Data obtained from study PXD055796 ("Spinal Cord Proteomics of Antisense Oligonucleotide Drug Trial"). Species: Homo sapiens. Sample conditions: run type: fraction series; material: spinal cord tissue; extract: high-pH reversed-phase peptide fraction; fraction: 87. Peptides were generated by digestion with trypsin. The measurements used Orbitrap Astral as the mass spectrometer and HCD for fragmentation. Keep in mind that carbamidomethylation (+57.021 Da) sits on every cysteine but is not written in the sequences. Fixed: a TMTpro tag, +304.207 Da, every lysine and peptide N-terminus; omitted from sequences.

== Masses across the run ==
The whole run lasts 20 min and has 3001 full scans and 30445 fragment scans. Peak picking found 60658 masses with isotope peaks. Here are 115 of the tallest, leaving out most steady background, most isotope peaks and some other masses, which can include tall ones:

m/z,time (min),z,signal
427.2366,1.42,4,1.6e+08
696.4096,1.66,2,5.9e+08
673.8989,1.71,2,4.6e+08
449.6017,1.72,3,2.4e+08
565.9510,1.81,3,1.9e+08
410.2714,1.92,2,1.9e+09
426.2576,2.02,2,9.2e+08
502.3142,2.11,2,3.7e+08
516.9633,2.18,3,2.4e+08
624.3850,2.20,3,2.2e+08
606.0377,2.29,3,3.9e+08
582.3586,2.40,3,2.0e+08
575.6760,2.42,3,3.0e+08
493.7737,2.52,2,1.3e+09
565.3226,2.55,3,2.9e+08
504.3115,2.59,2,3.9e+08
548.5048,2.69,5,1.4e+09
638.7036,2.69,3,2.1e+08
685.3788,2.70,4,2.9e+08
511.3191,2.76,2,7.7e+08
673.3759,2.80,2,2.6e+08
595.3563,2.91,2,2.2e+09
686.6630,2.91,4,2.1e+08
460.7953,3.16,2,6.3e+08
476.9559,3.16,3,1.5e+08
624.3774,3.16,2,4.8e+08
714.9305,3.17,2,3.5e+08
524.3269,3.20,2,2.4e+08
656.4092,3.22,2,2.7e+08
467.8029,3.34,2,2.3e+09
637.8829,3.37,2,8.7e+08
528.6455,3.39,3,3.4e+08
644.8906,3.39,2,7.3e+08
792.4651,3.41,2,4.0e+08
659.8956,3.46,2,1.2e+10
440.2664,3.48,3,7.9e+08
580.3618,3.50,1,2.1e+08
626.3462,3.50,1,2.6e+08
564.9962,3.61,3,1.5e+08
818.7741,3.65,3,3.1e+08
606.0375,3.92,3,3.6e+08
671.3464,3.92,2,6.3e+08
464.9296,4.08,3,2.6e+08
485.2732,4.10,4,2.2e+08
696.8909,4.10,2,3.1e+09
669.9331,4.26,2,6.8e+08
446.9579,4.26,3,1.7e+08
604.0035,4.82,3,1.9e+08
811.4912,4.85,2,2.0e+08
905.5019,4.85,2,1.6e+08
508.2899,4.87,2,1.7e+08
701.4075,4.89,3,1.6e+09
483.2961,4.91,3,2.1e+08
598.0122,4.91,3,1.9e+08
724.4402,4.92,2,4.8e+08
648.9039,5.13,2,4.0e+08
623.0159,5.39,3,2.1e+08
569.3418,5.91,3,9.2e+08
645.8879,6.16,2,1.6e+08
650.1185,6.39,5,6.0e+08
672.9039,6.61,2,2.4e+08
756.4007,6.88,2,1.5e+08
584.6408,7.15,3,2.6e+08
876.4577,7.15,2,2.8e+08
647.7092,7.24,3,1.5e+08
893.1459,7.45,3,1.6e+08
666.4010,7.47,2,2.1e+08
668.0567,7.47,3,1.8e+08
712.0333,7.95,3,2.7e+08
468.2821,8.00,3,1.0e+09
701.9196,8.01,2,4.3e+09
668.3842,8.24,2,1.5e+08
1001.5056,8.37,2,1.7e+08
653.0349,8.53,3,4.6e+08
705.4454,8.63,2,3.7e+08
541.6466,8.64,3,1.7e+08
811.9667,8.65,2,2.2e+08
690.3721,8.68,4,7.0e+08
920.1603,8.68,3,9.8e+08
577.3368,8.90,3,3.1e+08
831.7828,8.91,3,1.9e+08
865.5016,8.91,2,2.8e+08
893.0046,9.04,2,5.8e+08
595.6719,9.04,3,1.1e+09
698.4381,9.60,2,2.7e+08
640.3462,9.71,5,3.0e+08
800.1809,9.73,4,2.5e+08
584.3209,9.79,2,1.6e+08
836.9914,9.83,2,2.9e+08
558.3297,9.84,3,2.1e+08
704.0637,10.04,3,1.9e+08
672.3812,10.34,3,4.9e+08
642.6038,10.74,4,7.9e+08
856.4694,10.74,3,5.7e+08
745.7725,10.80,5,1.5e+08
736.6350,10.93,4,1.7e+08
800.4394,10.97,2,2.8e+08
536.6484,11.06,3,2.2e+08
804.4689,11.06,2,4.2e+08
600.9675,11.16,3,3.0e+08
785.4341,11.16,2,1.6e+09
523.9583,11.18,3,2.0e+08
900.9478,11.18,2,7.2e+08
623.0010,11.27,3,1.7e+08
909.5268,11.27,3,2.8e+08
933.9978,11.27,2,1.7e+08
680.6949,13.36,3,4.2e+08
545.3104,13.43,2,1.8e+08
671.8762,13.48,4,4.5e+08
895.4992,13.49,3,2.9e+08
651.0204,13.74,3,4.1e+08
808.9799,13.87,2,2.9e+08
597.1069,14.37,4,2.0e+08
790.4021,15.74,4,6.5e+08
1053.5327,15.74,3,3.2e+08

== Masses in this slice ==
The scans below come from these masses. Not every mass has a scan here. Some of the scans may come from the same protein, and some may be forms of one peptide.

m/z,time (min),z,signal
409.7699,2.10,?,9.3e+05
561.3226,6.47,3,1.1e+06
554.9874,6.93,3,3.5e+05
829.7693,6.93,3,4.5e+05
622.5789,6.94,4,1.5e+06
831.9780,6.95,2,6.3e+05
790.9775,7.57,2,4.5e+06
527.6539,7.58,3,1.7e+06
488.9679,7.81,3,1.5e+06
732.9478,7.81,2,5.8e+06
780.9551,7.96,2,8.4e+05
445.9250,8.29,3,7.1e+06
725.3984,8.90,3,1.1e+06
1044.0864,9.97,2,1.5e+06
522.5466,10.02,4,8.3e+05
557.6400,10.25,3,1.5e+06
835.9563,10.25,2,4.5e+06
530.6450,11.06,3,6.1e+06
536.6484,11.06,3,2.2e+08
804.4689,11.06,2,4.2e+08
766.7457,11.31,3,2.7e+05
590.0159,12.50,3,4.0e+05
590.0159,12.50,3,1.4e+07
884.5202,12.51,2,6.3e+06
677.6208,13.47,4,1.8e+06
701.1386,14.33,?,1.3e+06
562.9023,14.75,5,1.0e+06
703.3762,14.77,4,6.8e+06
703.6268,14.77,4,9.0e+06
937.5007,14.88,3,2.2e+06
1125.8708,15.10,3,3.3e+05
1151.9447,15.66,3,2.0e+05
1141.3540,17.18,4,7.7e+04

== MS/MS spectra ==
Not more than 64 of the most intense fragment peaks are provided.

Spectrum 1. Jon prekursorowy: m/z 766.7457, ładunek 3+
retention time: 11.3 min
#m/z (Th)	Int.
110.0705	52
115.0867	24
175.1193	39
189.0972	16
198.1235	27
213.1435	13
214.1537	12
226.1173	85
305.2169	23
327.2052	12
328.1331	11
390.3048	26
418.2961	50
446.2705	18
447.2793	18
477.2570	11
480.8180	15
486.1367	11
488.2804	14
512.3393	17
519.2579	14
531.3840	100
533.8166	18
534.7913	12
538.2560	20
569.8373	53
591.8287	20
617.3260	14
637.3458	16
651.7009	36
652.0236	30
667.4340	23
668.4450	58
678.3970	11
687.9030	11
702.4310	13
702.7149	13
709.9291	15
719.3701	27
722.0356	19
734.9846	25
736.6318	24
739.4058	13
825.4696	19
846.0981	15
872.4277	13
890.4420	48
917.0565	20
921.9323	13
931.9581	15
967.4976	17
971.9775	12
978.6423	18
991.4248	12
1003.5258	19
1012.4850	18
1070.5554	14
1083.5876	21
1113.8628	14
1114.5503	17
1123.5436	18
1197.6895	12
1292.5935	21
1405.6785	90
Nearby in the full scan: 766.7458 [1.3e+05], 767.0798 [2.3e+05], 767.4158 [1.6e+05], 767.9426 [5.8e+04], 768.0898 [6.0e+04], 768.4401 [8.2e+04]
Peptide: LIHPQLCELCIEALER
P(correct): 0.99
Lower-ranked matches: none found
Source protein: BLOC-3 complex member HPS1 (HPS1, Q92902)
Peak labels: 110.07 is imm(H) | 175.12 is y1 | 305.22 is tag ion | 390.30 is a1 | 418.30 is b1 | 447.28 is b5++ | 488.28 is y4 | 531.38 is b2 | 617.33 is y5 | 668.45 is b3 | 872.43 is y7-H2O | 890.44 is y7 | 931.96 is y15-H2O++ | 1003.53 is y8 | 1114.55 is y9-H2O | 1292.59 is y10 | 1405.68 is y11

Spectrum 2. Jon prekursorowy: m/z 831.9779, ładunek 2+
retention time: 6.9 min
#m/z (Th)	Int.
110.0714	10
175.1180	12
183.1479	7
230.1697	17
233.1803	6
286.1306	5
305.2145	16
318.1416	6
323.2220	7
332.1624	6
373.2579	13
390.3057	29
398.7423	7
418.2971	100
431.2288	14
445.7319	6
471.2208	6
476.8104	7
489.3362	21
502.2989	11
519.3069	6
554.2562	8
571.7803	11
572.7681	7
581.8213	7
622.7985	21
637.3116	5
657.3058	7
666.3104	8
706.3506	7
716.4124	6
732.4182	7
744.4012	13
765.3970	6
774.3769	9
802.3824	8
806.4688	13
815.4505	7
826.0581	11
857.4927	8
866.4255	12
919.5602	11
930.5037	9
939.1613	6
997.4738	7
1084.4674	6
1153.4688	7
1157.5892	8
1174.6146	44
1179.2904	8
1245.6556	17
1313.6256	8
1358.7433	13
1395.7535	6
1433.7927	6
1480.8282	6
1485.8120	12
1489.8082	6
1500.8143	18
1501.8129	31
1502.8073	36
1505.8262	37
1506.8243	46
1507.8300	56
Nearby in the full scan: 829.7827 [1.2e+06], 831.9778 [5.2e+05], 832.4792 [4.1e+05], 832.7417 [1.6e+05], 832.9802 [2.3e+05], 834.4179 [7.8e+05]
Peptide: LAPGYINQEVVR
P(correct): 0.99
Lower-ranked matches: none found
Source protein: F-box/LRR-repeat protein 18 (FBXL18, Q96ME1)
Peak labels: 175.12 is y1 | 305.21 is tag ion | 373.26 is y3 | 390.31 is a1 | 418.30 is b1 | 431.23 is internal-PGYI | 471.22 is internal-NQEV | 489.34 is b2 | 502.30 is y4 | 744.40 is y6 | 806.47 is b5 | 857.49 is y7 | 919.56 is b6 | 1157.59 is y10-NH3 | 1174.61 is y10 | 1245.66 is y11

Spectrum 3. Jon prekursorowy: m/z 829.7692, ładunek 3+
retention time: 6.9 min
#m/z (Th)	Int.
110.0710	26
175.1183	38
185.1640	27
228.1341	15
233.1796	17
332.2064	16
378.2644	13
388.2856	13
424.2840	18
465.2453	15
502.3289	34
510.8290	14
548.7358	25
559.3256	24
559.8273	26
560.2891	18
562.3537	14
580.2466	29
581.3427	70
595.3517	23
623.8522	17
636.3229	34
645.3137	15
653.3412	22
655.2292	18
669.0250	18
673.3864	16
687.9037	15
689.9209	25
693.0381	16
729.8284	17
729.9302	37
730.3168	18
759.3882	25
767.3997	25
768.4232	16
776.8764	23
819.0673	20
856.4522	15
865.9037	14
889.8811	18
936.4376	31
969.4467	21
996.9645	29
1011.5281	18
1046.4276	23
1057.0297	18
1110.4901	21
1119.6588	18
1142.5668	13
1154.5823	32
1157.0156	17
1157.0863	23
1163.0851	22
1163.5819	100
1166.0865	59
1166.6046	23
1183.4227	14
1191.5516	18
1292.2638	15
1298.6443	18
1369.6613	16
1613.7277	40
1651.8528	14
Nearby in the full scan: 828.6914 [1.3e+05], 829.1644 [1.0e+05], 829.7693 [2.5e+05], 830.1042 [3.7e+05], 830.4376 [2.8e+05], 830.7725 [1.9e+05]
Peptide: HKEDAGVICSEFMSLR
P(correct): 0.99
Lower-ranked matches: none found
Source protein: Scavenger receptor cysteine-rich type 1 protein M130 (CD163, Q86VB7)
Peak labels: 110.07 is imm(H) | 175.12 is y1 | 228.13 is internal-AGV | 559.83 is b4++ | 595.35 is b5++ | 623.85 is b6++ | 636.32 is y5-NH3 | 653.34 is y5 | 673.39 is b7++ | 729.93 is b8++ | 1057.03 is b13++ | 1157.09 is b15++ | 1369.66 is y12 | 1613.73 is y14

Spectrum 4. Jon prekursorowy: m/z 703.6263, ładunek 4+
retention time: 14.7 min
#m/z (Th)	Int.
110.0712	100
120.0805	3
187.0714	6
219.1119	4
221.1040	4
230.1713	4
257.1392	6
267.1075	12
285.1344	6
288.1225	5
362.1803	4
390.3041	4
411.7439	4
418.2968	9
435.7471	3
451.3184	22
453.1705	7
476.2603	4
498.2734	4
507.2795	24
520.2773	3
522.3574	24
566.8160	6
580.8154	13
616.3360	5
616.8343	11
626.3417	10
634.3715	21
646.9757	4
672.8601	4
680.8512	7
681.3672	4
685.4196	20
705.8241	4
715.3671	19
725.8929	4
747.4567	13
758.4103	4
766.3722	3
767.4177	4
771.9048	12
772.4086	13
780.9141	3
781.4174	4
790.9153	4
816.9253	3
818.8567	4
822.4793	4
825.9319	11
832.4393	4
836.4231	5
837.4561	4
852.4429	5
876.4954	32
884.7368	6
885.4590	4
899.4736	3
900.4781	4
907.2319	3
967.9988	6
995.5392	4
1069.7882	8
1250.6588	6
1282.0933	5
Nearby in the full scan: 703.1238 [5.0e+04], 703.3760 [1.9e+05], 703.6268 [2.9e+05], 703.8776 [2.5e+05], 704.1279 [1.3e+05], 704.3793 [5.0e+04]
Peptide: ITDLEHFAESLIADEHYAK isolated at M+1
P(correct): 0.99
Lower-ranked matches: none found
Source protein: Spectrin alpha chain, erythrocytic 1 (SPTA1, P02549)
Peak labels: 110.07 is imm(H) | 120.08 is imm(F) | 187.07 is internal-AD | 219.11 is internal-FA | 257.14 is internal-HF-CO | 267.11 is internal-EH | 285.13 is internal-HF | 390.30 is a1 | 411.74 is y4++ | 418.30 is b1 | 451.32 is y1 | 453.17 is internal-ADEH | 476.26 is y5++ | 498.27 is b6-H2O++ | 507.28 is b6++ | 522.36 is y2 | 580.82 is b7++ | 616.34 is b8++ | 616.83 is y8-H2O++ | 634.37 is b3 | 680.85 is b9++ | 685.42 is y3 | 715.37 is b10-H2O++ | 725.89 is y10++ | 747.46 is b4 | 771.90 is b11-H2O++ | 772.41 is b11-H2O++ 13C | 780.91 is b11++ | 781.42 is y11-H2O++ | 816.93 is y12-H2O++ | 822.48 is y4 | 825.93 is y12++ | 837.46 is b12++ | 876.50 is b5 | 899.47 is y13++ | 968.00 is y14++ | 995.54 is b6-H2O | 1250.66 is y8

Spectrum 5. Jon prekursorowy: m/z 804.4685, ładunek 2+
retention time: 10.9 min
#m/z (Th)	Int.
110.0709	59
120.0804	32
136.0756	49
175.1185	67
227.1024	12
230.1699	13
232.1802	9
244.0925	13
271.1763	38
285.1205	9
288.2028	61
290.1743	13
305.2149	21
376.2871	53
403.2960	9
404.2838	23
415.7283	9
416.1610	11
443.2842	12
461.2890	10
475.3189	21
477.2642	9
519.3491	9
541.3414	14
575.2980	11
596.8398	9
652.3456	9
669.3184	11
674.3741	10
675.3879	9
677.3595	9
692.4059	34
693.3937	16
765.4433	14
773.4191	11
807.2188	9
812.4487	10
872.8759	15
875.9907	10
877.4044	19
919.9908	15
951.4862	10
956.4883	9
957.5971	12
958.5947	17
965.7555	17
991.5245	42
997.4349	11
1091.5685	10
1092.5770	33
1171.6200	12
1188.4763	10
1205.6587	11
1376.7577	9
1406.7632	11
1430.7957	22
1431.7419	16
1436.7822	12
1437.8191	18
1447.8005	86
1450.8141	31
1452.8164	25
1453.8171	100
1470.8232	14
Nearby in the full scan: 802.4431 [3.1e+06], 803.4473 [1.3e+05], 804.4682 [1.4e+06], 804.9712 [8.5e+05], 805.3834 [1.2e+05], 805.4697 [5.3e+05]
Peptide: VLTPELYAELR
P(correct): 0.99
Lower-ranked matches: none found
Source protein: Creatine kinase B-type (CKB, P12277)
Peak labels: 136.08 is imm(Y) | 175.12 is y1 | 271.18 is y2-NH3 | 288.20 is y2 | 305.21 is tag ion | 376.29 is a1 | 404.28 is b1 | 957.60 is b6 | 1091.57 is y9

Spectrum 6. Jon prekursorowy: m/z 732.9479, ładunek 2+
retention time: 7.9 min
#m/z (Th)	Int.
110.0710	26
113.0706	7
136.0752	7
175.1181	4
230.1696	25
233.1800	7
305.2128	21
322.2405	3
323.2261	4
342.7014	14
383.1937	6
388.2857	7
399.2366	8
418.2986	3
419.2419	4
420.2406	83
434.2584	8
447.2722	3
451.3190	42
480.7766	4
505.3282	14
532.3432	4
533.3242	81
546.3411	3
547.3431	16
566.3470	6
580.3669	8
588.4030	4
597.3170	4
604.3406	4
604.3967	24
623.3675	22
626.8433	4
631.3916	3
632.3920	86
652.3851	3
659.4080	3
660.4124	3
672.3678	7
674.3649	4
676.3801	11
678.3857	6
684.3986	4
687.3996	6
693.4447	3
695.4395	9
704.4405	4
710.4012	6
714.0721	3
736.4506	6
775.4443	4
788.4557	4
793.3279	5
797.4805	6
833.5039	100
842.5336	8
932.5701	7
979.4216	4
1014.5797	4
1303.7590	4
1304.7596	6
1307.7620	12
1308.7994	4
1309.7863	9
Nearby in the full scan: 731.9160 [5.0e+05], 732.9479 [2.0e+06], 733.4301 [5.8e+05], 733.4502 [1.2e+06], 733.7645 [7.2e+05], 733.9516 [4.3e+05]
Peptide: DLVPLGDK
P(correct): 0.99
Lower-ranked matches: none found
Source protein: Spectrin alpha chain, erythrocytic 1 (SPTA1, P02549)
Peak labels: 305.21 is tag ion | 383.19 is internal-PLGD | 420.24 is b1 | 451.32 is y1 | 505.33 is a2 | 533.32 is b2 | 566.35 is y2 | 604.40 is a3 | 623.37 is y3 | 632.39 is b3 | 736.45 is y4 | 833.50 is y5 | 842.53 is b5 | 932.57 is y6 | 1014.58 is b7

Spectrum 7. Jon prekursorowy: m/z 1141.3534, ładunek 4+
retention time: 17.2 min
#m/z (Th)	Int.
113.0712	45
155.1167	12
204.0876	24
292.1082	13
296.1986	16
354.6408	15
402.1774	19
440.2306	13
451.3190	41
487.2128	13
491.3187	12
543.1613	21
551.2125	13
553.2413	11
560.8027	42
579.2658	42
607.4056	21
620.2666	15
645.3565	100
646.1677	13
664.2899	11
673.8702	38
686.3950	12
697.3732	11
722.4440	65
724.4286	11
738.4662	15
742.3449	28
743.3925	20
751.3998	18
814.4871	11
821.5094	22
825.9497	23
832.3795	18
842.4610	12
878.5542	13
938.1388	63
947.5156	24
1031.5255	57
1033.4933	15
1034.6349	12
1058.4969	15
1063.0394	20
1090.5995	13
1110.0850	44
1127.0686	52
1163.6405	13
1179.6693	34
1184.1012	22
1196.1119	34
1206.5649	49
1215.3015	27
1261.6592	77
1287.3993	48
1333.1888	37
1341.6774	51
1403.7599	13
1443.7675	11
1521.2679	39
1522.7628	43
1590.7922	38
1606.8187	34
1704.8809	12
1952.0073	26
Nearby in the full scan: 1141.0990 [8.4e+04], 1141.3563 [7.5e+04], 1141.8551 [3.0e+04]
Peptide: RGTGGVDTAAVGGVFDVSN(deam)ADRLGFSEVELVQMVVDGVK isolated at M+2
P(correct): 0.80
Lower-ranked matches: RGTGGVDTAAVGGVFDVSNADRLGFSEVELVQMVVDGVK isolated at M+3 0.05
Source protein: Creatine kinase B-type (CKB, P12277)
Peak labels, taking the likeliest candidate: 451.32 is y1 | 607.41 is y3 | 645.36 is b11++ | 673.87 is b12++ | 722.44 is y4 | 743.39 is b14-NH3++ | 814.49 is b6-H2O | 821.51 is y5 | 938.14 is b26+++ | 947.52 is b7 | 1031.53 is b8-NH3 | 1179.67 is y8 | 1196.11 is b22-NH3++ | 1403.76 is b13 | 1521.27 is y25-NH3++

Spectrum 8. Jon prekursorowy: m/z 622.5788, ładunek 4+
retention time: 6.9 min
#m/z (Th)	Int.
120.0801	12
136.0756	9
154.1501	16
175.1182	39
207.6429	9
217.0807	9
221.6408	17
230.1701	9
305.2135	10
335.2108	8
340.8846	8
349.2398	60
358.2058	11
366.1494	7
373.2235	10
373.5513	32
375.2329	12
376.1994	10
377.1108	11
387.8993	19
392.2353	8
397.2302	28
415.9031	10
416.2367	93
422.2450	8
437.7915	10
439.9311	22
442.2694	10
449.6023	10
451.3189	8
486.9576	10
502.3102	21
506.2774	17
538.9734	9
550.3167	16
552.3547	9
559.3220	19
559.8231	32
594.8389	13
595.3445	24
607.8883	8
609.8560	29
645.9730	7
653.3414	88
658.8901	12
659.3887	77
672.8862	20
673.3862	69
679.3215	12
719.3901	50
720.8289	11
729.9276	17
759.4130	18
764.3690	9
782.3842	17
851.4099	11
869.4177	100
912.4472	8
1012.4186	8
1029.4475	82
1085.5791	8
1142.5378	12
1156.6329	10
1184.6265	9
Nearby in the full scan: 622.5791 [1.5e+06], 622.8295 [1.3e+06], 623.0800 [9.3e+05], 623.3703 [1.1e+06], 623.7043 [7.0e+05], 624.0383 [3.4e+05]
The same neutral mass as scan 3, in a different charge state and at about the same time. Shared peaks include that scan's b4++, b5++, b7++, b8++, y1 and y5.
Peptide: HKEDAGVICSEFMSLR
P(correct): 0.99
Lower-ranked matches: none found
Source protein: Scavenger receptor cysteine-rich type 1 protein M130 (CD163, Q86VB7)
Peak labels: 120.08 is imm(F) | 175.12 is y1 | 217.08 is internal-SE | 221.64 is b1++ | 305.21 is tag ion | 335.21 is b3+++ | 358.21 is y3-NH3 | 366.15 is internal-FMS | 373.55 is b4+++ | 375.23 is y3 | 377.11 is internal-CSE | 397.23 is b5+++ | 416.24 is b6+++ | 437.79 is b2++ | 442.27 is b1 | 486.96 is b8+++ | 502.31 is b3++ | 506.28 is y4 | 559.82 is b4++ | 595.34 is b5++ | 653.34 is y5 | 673.39 is b7++ | 729.93 is b8++ | 764.37 is y6-H2O | 782.38 is y6 | 851.41 is y7-H2O | 869.42 is y7 | 1012.42 is y8-NH3 | 1029.45 is y8 | 1142.54 is y9

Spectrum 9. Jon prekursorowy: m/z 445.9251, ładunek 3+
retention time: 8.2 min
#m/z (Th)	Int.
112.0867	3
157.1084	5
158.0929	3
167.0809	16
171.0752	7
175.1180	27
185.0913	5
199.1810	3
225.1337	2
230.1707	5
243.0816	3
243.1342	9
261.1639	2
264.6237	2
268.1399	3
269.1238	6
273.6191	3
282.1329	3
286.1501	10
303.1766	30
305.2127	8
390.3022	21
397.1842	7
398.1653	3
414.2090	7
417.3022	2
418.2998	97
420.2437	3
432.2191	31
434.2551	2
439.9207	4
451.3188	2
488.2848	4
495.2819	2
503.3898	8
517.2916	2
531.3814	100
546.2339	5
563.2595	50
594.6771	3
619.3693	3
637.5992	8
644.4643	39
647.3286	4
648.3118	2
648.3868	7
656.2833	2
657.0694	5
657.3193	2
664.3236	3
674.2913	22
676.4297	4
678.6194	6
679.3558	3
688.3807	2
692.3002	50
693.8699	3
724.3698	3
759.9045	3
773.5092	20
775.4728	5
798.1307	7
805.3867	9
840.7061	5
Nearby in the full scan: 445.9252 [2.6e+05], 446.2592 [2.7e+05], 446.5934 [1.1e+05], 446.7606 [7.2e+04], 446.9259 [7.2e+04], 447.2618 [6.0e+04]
Peptide: LLIEMEQR
P(correct): 0.99
Lower-ranked matches: none found
Source protein: Creatine kinase B-type (CKB, P12277)
Peak labels: 112.09 is imm(R-NH3) | 157.11 is y1-H2O | 158.09 is y1-NH3 | 175.12 is y1 | 243.13 is internal-IE | 273.62 is y4-NH3++ | 282.13 is y4++ | 286.15 is y2-NH3 | 303.18 is y2 | 305.21 is tag ion | 390.30 is a1 | 414.21 is y3-H2O | 418.30 is b1 | 432.22 is y3 | 439.92 is parent-H2O+++ | 503.39 is a2 | 531.38 is b2 | 546.23 is y4-NH3 | 563.26 is y4 | 644.46 is b3 | 674.29 is y5-H2O | 692.30 is y5 | 773.51 is b4 | 805.39 is y6

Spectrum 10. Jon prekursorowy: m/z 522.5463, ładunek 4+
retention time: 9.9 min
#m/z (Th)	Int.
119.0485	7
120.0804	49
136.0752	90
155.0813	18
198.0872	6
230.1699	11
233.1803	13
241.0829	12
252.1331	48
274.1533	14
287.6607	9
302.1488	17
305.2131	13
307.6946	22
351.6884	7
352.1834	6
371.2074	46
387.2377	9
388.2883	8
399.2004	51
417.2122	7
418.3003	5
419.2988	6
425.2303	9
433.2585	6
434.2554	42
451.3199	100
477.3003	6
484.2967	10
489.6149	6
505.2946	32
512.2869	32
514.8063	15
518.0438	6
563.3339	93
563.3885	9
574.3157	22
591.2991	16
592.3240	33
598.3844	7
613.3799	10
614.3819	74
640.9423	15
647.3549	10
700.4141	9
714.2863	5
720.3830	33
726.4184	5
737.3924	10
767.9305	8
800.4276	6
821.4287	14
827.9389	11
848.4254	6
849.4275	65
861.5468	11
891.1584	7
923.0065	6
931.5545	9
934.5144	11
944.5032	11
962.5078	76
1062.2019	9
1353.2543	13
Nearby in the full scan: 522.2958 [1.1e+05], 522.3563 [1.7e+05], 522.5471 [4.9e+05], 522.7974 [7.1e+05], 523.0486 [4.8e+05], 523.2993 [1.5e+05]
Peptide: EASQELPPGFLYK
P(correct): 0.99
Lower-ranked matches: none found
Source protein: Amphiphysin (AMPH, P49418)
Peak labels: 120.08 is imm(F) | 136.08 is imm(Y) | 155.08 is internal-PG | 252.13 is internal-PPG | 302.15 is internal-PGF | 305.21 is tag ion | 307.69 is y2++ | 399.20 is internal-PPGF | 434.26 is b1 | 451.32 is y1 | 477.30 is a2 | 505.29 is b2 | 512.29 is internal-PPGFL | 514.81 is y6++ | 518.04 is parent-H2O++++ | 563.33 is y7++ | 574.32 is b3-H2O | 592.32 is b3 | 614.38 is y2 | 720.38 is b4 | 821.43 is a5 | 849.43 is b5 | 931.55 is y5 | 934.51 is a6 | 944.50 is b6-H2O | 962.51 is b6

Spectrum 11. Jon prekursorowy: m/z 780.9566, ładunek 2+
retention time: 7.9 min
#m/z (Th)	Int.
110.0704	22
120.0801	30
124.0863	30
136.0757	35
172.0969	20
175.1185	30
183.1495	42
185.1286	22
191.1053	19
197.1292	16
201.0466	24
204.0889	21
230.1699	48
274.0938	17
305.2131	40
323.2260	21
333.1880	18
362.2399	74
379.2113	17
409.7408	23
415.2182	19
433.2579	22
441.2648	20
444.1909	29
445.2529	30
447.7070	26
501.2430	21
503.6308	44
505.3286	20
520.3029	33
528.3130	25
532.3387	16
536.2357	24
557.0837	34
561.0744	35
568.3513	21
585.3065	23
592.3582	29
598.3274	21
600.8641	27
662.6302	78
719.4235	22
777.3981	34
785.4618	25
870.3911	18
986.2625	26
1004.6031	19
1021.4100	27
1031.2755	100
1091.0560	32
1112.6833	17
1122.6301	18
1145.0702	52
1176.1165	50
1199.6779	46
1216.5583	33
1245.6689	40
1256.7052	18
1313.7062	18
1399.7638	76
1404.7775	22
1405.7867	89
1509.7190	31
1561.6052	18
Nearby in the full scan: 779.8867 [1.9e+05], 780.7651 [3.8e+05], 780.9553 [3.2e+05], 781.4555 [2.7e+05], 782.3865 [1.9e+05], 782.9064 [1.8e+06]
Peptide: not identified

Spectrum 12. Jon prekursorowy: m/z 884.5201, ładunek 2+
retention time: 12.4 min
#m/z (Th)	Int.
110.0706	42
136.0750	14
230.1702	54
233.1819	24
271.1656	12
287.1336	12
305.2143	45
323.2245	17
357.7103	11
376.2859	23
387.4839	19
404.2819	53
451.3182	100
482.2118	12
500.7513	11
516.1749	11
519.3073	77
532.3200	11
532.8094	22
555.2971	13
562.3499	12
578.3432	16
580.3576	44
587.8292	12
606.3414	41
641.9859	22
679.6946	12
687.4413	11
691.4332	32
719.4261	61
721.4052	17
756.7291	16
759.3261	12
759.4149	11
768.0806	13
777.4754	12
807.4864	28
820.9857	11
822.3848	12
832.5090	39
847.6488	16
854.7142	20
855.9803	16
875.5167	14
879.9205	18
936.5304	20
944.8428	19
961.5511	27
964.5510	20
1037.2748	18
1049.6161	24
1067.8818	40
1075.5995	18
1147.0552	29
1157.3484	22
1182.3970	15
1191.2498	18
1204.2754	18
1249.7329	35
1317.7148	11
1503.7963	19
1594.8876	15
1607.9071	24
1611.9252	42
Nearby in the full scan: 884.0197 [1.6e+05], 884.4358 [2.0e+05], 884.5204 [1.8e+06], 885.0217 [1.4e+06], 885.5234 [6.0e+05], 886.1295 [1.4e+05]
Peptide: VDSLLENLEK
P(correct): 0.99
Lower-ranked matches: none found
Source protein: Heterogeneous nuclear ribonucleoproteins C1/C2 (HNRNPC, P07910) (or a close relative)
Peak labels: 305.21 is tag ion | 376.29 is a1 | 404.28 is b1 | 451.32 is y1 | 519.31 is b2 | 562.35 is y2-H2O | 578.34 is a3 | 580.36 is y2 | 606.34 is b3 | 691.43 is a4 | 719.43 is b4 | 807.49 is y4 | 832.51 is b5 | 875.52 is parent-H2O++ | 936.53 is y5 | 961.55 is b6 | 1049.62 is y6 | 1075.60 is b7 | 1249.73 is y8 | 1317.71 is b9

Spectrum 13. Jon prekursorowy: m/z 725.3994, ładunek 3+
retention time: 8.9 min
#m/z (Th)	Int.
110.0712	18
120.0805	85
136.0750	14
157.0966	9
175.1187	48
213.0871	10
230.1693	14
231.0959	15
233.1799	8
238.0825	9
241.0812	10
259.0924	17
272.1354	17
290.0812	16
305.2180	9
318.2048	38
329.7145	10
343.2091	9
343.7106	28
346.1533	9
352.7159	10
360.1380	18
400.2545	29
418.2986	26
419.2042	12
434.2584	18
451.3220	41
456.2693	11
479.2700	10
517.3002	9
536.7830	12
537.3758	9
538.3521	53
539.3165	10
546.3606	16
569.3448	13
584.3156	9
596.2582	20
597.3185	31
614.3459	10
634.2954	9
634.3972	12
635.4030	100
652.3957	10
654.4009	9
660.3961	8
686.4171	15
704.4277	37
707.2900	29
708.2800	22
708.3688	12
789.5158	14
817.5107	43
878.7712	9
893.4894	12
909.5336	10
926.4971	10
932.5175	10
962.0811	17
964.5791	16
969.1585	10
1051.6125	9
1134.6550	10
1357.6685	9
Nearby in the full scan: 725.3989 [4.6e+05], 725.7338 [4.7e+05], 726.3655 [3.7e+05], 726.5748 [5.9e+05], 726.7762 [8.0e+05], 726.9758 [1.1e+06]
Peptide: LQGTLFSTEEEPSK
P(correct): 0.99
Lower-ranked matches: none found
Source protein: Carbonic anhydrase 14 (CA14, Q9ULX7)
Peak labels: 120.08 is imm(F) | 213.09 is internal-TE-H2O | 231.10 is internal-TE | 241.08 is internal-EE-H2O | 259.09 is internal-EE | 318.20 is y3++ | 360.14 is internal-TEE | 418.30 is b1 | 451.32 is y1 | 538.35 is y2 | 546.36 is b2 | 635.40 is y3 | 686.42 is b4-H2O | 704.43 is b4 | 789.52 is a5 | 817.51 is b5 | 893.49 is y5 | 964.58 is b6 | 1051.61 is b7 | 1134.66 is b8-H2O | 1357.67 is y9

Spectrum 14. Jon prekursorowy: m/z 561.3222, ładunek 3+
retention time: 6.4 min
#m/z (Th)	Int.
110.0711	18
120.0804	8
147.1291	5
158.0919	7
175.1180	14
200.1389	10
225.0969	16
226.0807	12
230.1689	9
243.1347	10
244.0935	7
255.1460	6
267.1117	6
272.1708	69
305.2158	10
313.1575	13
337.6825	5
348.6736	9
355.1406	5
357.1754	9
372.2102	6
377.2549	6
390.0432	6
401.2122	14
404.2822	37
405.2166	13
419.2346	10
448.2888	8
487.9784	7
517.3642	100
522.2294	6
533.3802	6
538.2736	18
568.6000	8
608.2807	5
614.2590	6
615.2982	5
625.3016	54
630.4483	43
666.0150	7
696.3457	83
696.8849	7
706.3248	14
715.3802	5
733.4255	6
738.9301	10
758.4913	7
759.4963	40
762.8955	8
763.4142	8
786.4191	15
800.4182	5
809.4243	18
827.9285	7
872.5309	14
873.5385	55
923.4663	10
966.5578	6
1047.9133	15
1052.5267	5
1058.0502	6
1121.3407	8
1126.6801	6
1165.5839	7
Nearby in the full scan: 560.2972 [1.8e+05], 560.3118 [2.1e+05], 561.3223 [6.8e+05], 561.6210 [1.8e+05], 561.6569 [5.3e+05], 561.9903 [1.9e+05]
Peptide: VILENIASHEPR
P(correct): 0.99
Lower-ranked matches: none found
Source protein: Spectrin alpha chain, erythrocytic 1 (SPTA1, P02549)
Peak labels: 110.07 is imm(H) | 158.09 is y1-NH3 | 175.12 is y1 | 225.10 is internal-SH | 226.08 is internal-EN-H2O | 243.13 is internal-LE | 244.09 is internal-EN | 255.15 is y2-NH3 | 272.17 is y2 | 305.22 is tag ion | 313.16 is y5++ | 348.67 is y6++ | 357.18 is internal-LEN | 401.21 is y3 | 404.28 is b1 | 405.22 is y7++ | 517.36 is b2 | 538.27 is y4 | 608.28 is y5-NH3 | 625.30 is y5 | 630.45 is b3 | 696.35 is y6 | 696.88 is b10-H2O++ | 759.50 is b4 | 809.42 is y7 | 873.54 is b5 | 923.47 is y8 | 1126.68 is b8-H2O | 1165.58 is y10

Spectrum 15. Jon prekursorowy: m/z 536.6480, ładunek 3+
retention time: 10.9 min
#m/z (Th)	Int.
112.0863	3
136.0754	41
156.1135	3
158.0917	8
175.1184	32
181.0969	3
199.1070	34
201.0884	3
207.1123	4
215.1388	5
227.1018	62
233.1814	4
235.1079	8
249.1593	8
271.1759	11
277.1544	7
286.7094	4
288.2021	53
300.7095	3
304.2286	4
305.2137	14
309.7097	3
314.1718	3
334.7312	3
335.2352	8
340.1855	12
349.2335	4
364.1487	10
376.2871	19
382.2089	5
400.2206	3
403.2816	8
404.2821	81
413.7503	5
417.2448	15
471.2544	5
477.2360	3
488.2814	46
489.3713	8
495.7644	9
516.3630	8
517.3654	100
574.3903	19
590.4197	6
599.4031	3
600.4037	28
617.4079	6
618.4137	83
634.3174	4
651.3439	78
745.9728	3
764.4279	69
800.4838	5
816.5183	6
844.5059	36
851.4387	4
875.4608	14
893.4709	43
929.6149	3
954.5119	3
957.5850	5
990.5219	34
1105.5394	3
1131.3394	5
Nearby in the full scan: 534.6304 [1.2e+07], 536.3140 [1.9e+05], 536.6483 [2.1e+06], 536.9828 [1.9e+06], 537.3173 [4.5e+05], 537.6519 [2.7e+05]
The same neutral mass as scan 5, at another charge and at about the same time. The peaks in common include that scan's b1, b6, y1 and y2.
Peptide: VLTPELYAELR
P(correct): 0.99
Lower-ranked matches: none found
Source protein: Creatine kinase B-type (CKB, P12277)
Peak labels: 112.09 is imm(R-NH3) | 136.08 is imm(Y) | 158.09 is y1-NH3 | 175.12 is y1 | 181.10 is internal-TP-H2O | 199.11 is internal-TP | 201.09 is internal-AE | 207.11 is internal-YA-CO | 215.14 is internal-LT | 227.10 is internal-PE | 235.11 is internal-YA | 249.16 is internal-LY-CO | 271.18 is y2-NH3 | 277.15 is internal-LY | 288.20 is y2 | 305.21 is tag ion | 314.17 is internal-AEL | 340.19 is internal-PEL | 364.15 is internal-YAE | 376.29 is a1 | 400.22 is y3-NH3 | 404.28 is b1 | 417.24 is y3 | 471.25 is y4-NH3 | 477.24 is internal-ELYA | 488.28 is y4 | 489.37 is a2 | 495.76 is y8++ | 517.37 is b2 | 590.42 is a3 | 600.40 is b3-H2O | 618.41 is b3 | 634.32 is y5-NH3 | 651.34 is y5 | 764.43 is y6 | 816.52 is a5 | 844.51 is b5 | 875.46 is y7-H2O | 893.47 is y7 | 957.59 is b6 | 990.52 is y8

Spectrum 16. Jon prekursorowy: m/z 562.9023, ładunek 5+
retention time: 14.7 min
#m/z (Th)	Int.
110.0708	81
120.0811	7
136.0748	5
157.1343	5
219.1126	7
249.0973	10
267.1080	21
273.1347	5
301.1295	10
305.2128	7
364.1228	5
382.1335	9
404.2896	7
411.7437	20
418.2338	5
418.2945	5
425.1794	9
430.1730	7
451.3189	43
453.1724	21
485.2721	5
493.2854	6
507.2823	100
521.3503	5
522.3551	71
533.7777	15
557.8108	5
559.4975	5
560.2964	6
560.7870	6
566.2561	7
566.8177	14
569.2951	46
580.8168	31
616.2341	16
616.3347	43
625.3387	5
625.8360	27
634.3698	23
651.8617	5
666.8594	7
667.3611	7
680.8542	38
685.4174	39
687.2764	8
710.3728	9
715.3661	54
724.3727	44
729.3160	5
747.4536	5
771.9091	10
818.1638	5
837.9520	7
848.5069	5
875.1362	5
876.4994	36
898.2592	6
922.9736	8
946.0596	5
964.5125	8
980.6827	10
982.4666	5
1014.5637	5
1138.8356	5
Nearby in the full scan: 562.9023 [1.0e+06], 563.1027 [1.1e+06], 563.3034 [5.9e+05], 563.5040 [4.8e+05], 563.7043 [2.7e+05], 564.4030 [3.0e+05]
Peptide: ITDLEHFAESLIADEHYAK
P(correct): 0.99
Lower-ranked matches: none found
Source protein: Spectrin alpha chain, erythrocytic 1 (SPTA1, P02549)
Peak labels: 110.07 is imm(H) | 120.08 is imm(F) | 136.07 is imm(Y) | 219.11 is internal-FA | 249.10 is internal-EH-H2O | 267.11 is internal-EH | 273.13 is internal-HY-CO | 301.13 is internal-HY | 305.21 is tag ion | 364.12 is internal-DEH-H2O | 382.13 is internal-DEH | 411.74 is y4++ | 418.29 is b1 | 430.17 is internal-EHY | 451.32 is y1 | 453.17 is internal-ADEH | 507.28 is b6++ | 522.36 is y2 | 533.78 is y6++ | 559.50 is parent-NH3^5 | 560.30 is y7-H2O++ | 560.79 is y7-NH3++ | 569.30 is y7++ | 580.82 is b7++ | 616.33 is b8++ | 625.84 is y8++ | 634.37 is b3 | 680.85 is b9++ | 685.42 is y3 | 715.37 is b10-H2O++ | 724.37 is b10++ | 747.45 is b4 | 771.91 is b11-H2O++ | 848.51 is a5 | 876.50 is b5

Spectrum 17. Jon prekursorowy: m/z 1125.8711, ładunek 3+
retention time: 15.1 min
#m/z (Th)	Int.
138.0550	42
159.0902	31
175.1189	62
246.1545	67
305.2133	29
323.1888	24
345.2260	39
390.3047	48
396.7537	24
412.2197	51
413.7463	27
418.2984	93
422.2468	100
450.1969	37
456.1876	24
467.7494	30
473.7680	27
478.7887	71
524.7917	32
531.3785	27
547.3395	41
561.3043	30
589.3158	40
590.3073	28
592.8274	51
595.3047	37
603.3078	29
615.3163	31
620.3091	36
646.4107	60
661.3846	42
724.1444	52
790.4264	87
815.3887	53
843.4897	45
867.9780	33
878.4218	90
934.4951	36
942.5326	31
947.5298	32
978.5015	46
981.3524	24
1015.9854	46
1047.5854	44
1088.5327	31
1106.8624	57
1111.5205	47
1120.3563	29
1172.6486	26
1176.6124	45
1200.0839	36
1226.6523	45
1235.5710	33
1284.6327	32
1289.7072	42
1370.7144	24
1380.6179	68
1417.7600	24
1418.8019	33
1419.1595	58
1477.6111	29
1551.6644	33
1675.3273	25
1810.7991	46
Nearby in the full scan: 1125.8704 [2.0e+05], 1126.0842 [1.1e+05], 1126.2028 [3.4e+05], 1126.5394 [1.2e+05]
Peptide: ILDQCLELQMFQGNCDQVESWMVAR isolated at M+1
P(correct): 0.99
Lower-ranked matches: none found
Source protein: Spectrin alpha chain, erythrocytic 1 (SPTA1, P02549)
Peak labels: 159.09 is imm(W) | 175.12 is y1 | 246.15 is y2 | 305.21 is tag ion | 345.23 is y3 | 390.30 is a1 | 418.30 is b1 | 531.38 is b2 | 646.41 is b3 | 878.42 is y7 | 934.50 is b5 | 1047.59 is b6 | 1088.53 is y9-NH3 | 1176.61 is b7 | 1289.71 is b8 | 1380.62 is y11 | 1417.76 is b9 | 1477.61 is y12-NH3 | 1551.66 is y13

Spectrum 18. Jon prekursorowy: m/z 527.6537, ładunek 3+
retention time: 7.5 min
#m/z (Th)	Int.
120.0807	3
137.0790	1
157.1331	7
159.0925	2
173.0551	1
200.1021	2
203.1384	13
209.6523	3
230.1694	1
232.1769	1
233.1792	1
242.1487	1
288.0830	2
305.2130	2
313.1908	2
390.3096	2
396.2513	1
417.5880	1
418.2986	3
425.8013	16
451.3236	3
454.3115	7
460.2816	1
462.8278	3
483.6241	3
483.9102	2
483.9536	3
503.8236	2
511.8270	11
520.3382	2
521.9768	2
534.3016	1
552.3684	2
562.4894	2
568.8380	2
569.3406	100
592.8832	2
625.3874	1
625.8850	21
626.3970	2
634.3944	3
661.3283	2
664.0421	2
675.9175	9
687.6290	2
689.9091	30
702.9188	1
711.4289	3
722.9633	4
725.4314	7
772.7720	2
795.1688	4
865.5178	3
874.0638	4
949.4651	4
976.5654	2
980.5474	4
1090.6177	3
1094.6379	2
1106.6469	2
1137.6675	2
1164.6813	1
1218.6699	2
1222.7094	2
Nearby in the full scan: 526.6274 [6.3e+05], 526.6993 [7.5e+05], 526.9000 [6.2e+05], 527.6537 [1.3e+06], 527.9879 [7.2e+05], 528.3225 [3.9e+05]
Peptide: LKGDDLQAI
P(correct): 0.99
Lower-ranked matches: none found
Source protein: Heterogeneous nuclear ribonucleoproteins C1/C2 (HNRNPC, P07910) (or a close relative)
Peak labels: 173.06 is internal-GD | 200.10 is internal-QA | 203.14 is y2 | 242.15 is internal-LQ | 288.08 is internal-GDD | 305.21 is tag ion | 390.31 is a1 | 418.30 is b1 | 425.80 is b2++ | 454.31 is b3++ | 511.83 is b4++ | 521.98 is parent-NH3+++ | 569.34 is b5++ | 625.89 is b6++ | 689.91 is b7++ | 725.43 is b8++ | 1137.67 is b5

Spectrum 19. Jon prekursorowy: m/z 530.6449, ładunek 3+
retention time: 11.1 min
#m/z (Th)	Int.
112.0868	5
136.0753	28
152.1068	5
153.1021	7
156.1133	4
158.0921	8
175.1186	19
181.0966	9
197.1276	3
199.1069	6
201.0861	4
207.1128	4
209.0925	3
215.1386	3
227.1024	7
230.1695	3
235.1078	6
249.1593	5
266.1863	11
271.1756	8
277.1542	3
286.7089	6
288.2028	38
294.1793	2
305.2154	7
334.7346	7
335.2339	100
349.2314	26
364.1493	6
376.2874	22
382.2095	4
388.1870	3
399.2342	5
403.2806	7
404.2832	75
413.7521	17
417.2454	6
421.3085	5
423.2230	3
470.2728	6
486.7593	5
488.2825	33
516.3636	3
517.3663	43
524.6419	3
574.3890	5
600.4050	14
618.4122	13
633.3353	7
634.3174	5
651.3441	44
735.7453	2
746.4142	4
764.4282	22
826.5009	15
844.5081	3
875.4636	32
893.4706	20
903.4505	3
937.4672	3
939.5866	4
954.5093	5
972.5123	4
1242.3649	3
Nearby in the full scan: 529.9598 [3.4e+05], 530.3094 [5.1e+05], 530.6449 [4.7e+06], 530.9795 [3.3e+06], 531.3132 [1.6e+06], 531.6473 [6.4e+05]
Peptide: VLTPE(-h2o)LYAELR
P(correct): 0.40
Lower-ranked matches: none found
Source protein: Creatine kinase B-type (CKB, P12277), if the peptide is right
Peak labels: 112.09 is imm(R-NH3) | 136.08 is imm(Y) | 158.09 is y1-NH3 | 175.12 is y1 | 181.10 is internal-PE(-h2o)-CO | 197.13 is internal-LT-H2O | 199.11 is internal-TP | 201.09 is internal-AE | 207.11 is internal-YA-CO | 209.09 is internal-PE(-h2o) | 215.14 is internal-LT | 235.11 is internal-YA | 249.16 is internal-LY-CO | 271.18 is y2-NH3 | 277.15 is internal-LY | 288.20 is y2 | 305.22 is tag ion | 364.15 is internal-YAE | 376.29 is a1 | 388.19 is internal-E(-h2o)LY | 399.23 is y3-H2O | 404.28 is b1 | 417.25 is y3 | 423.22 is internal-LTPE(-h2o) | 470.27 is y4-H2O | 486.76 is y8++ | 488.28 is y4 | 517.37 is b2 | 524.64 is parent-H2O+++ | 600.41 is b3-H2O | 618.41 is b3 | 633.34 is y5-H2O | 634.32 is y5-NH3 | 651.34 is y5 | 746.41 is y6-H2O | 764.43 is y6 | 826.50 is b5 | 875.46 is y7 | 939.59 is b6 | 954.51 is y8-H2O | 972.51 is y8

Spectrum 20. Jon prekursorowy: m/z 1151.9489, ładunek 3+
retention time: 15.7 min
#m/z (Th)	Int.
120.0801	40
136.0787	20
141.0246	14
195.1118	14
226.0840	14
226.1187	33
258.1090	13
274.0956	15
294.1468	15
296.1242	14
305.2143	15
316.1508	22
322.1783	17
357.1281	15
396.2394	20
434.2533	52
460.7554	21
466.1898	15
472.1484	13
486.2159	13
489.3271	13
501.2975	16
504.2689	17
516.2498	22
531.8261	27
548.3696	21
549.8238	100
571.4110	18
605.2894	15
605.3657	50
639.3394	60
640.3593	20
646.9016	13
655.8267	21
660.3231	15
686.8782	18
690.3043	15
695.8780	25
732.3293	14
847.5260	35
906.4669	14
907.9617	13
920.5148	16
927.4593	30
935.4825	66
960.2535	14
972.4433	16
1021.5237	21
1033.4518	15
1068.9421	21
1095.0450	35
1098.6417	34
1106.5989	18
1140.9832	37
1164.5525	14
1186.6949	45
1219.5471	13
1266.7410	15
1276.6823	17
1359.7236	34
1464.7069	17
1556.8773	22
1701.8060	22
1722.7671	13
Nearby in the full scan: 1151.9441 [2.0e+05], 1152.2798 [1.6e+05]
Peptide: EPLFESVTSLDSFGNLEVSPPVTVN(-nh3)GK
P(correct): 0.40
Lower-ranked matches: none found
Source protein: Protein-arginine deiminase type-2 (PADI2, Q9Y2J8), if the peptide is right
Peak labels: 120.08 is imm(F) | 305.21 is tag ion | 316.15 is internal-ESV | 434.25 is b1 | 501.30 is y7++ | 549.82 is y8++ | 1098.64 is y8 | 1106.60 is b7 | 1266.74 is y10-H2O

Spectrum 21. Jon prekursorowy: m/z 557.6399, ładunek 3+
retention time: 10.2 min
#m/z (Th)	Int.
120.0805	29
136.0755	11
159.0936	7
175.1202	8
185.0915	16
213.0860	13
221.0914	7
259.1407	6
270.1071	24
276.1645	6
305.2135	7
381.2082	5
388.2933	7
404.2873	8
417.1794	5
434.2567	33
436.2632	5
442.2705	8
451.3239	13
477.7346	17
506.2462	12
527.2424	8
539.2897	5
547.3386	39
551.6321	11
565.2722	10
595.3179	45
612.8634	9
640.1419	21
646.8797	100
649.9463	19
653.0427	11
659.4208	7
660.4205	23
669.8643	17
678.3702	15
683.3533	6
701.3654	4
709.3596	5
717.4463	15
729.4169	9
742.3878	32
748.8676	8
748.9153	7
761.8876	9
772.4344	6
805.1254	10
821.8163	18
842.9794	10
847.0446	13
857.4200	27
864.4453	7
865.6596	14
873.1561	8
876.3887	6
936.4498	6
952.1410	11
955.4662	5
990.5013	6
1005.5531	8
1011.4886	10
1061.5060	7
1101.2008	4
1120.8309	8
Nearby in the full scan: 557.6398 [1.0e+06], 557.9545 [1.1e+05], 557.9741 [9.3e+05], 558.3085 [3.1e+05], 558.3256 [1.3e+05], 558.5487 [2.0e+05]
Peptide: ELLGPDFGYVTR
P(correct): 0.99
Lower-ranked matches: none found
Source protein: Protein-arginine deiminase type-2 (PADI2, Q9Y2J8)
Peak labels: 120.08 is imm(F) | 136.08 is imm(Y) | 175.12 is y1 | 259.14 is y2-NH3 | 270.11 is internal-GPD | 276.16 is y2 | 305.21 is tag ion | 417.18 is internal-GPDF | 434.26 is b1 | 477.73 is y8++ | 506.25 is y9++ | 547.34 is b2 | 551.63 is parent-H2O+++ | 595.32 is y5 | 660.42 is b3 | 717.45 is b4 | 742.39 is y6 | 857.42 is y7 | 936.45 is y8-H2O | 1011.49 is y9

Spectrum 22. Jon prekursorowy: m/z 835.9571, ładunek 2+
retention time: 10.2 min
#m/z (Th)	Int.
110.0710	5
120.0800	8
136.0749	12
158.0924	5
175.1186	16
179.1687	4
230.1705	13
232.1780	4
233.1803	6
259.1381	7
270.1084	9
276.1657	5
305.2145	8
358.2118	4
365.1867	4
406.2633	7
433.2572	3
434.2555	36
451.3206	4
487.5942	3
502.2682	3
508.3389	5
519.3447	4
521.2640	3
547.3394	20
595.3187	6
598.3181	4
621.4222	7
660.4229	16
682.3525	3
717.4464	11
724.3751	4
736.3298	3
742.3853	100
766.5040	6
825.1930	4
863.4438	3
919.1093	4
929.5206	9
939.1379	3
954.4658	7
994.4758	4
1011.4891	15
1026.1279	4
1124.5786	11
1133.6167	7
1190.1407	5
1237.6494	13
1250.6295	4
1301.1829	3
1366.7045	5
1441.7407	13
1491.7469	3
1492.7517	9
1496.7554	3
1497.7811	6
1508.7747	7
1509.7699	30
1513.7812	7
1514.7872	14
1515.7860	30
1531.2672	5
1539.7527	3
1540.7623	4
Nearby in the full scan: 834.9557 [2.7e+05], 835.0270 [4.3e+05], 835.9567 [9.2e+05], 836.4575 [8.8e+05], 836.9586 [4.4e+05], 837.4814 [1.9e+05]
Same neutral mass as scan 21, in a different charge state and at about the same time. Shared peaks include that scan's b2, b3, b4, y1, y2, y5, y6 and y9.
Peptide: ELLGPDFGYVTR
P(correct): 0.99
Lower-ranked matches: none found
Source protein: Protein-arginine deiminase type-2 (PADI2, Q9Y2J8)
Peak labels: 120.08 is imm(F) | 136.07 is imm(Y) | 158.09 is y1-NH3 | 175.12 is y1 | 259.14 is y2-NH3 | 270.11 is internal-GPD | 276.17 is y2 | 305.21 is tag ion | 358.21 is y3-NH3 | 406.26 is a1 | 434.26 is b1 | 519.34 is a2 | 547.34 is b2 | 595.32 is y5 | 660.42 is b3 | 717.45 is b4 | 724.38 is y6-H2O | 742.39 is y6 | 929.52 is b6 | 954.47 is y8 | 1011.49 is y9 | 1124.58 is y10 | 1133.62 is b8 | 1237.65 is y11

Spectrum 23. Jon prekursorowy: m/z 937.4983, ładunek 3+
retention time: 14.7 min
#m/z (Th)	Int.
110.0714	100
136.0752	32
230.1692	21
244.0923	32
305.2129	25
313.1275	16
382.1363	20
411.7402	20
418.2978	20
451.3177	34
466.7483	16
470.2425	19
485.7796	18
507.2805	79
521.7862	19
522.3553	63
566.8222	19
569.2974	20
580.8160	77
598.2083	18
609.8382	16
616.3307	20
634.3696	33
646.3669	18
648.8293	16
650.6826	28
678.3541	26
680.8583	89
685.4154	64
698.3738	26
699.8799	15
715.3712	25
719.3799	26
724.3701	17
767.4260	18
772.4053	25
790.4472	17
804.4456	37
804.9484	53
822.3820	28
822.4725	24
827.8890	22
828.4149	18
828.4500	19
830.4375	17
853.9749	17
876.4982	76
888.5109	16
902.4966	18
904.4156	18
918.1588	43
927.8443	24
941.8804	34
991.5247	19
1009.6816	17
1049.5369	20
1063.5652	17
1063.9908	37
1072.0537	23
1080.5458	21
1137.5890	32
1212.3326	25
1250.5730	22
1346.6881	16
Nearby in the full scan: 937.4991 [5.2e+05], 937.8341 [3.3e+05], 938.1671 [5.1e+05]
The same neutral mass as scan 16, in a different charge state and at about the same time. Recurring here: scan 16's b8++, b9++, b10++, y1, y2, y3, y4++ and y7++.
Peptide: ITDLEHFAESLIADEHYAK
P(correct): 0.99
Lower-ranked matches: none found
Source protein: Spectrin alpha chain, erythrocytic 1 (SPTA1, P02549)
Peak labels: 110.07 is imm(H) | 136.08 is imm(Y) | 305.21 is tag ion | 382.14 is internal-DEH | 411.74 is y4++ | 418.30 is b1 | 451.32 is y1 | 507.28 is b6++ | 522.36 is y2 | 569.30 is y7++ | 580.82 is b7++ | 616.33 is b8++ | 634.37 is b3 | 680.86 is b9++ | 685.42 is y3 | 715.37 is b10-H2O++ | 724.37 is b10++ | 822.47 is y4 | 828.45 is b12-H2O++ | 876.50 is b5 | 1080.55 is y16-NH3++ | 1137.59 is y7

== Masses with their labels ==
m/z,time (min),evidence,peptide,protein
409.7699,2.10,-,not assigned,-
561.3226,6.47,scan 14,VILENIASHEPR,SPTA1
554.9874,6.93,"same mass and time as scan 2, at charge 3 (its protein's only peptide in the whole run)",LAPGYINQEVVR,FBXL18 (rests on one peptide)
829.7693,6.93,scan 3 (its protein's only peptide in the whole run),HKEDAGVICSEFMSLR,CD163 (rests on one peptide)
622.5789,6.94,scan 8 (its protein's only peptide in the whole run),HKEDAGVICSEFMSLR,CD163 (rests on one peptide)
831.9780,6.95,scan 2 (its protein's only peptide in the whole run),LAPGYINQEVVR,FBXL18 (rests on one peptide)
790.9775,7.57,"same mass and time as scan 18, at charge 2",LKGDDLQAI,HNRNPC (or a close relative)
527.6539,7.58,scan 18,LKGDDLQAI,HNRNPC (or a close relative)
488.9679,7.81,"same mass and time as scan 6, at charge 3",DLVPLGDK,SPTA1
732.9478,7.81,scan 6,DLVPLGDK,SPTA1
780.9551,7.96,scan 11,not assigned,-
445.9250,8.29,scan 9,LLIEMEQR,CKB
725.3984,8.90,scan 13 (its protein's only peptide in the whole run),LQGTLFSTEEEPSK,CA14 (rests on one peptide)
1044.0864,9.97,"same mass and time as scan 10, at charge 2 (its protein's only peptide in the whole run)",EASQELPPGFLYK,AMPH (rests on one peptide)
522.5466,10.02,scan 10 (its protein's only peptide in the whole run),EASQELPPGFLYK,AMPH (rests on one peptide)
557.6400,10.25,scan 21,ELLGPDFGYVTR,PADI2
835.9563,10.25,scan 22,ELLGPDFGYVTR,PADI2
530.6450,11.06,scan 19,VLTPE(-h2o)LYAELR (only a guess),"CKB, if the peptide is right"
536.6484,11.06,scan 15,VLTPELYAELR,CKB
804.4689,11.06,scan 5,VLTPELYAELR,CKB
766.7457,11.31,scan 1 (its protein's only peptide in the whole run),LIHPQLCELCIEALER,HPS1 (rests on one peptide)
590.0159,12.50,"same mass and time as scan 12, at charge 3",VDSLLENLEK,HNRNPC (or a close relative)
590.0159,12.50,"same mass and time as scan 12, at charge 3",VDSLLENLEK,HNRNPC (or a close relative)
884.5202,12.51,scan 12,VDSLLENLEK,HNRNPC (or a close relative)
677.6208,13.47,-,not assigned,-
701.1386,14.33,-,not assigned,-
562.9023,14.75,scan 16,ITDLEHFAESLIADEHYAK,SPTA1
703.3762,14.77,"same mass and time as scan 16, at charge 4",ITDLEHFAESLIADEHYAK,SPTA1
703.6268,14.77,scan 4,ITDLEHFAESLIADEHYAK isolated at M+1,SPTA1
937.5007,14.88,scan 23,ITDLEHFAESLIADEHYAK,SPTA1
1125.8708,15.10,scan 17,ILDQCLELQMFQGNCDQVESWMVAR isolated at M+1,SPTA1
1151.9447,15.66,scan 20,EPLFESVTSLDSFGNLEVSPPVTVN(-nh3)GK (only a guess),"PADI2, if the peptide is right"
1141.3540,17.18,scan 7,RGTGGVDTAAVGGVFDVSN(deam)ADRLGFSEVELVQMVVDGVK isolated at M+2 (uncertain),CKB

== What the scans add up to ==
- Scans 4, 6, 14, 16, 17 and 23: 4 peptides of Spectrin alpha chain, erythrocytic 1 (SPTA1, P02549). These scans cover residues 837-848, 1231-1238, 1390-1414 and 1450-1468 of its 2419 residues.
- Scans 5, 7, 9 and 15: 3 peptides of Creatine kinase B-type (CKB, P12277). These scans cover residues 33-43 and 320-366 of its 381 residues. Scan 19 may belong here too.
- Scans 12 and 18: 2 peptides of Heterogeneous nuclear ribonucleoproteins C1/C2 (HNRNPC, P07910). These scans cover residues 188-196 and 207-216 of its 306 residues. Each could also come from a close relative.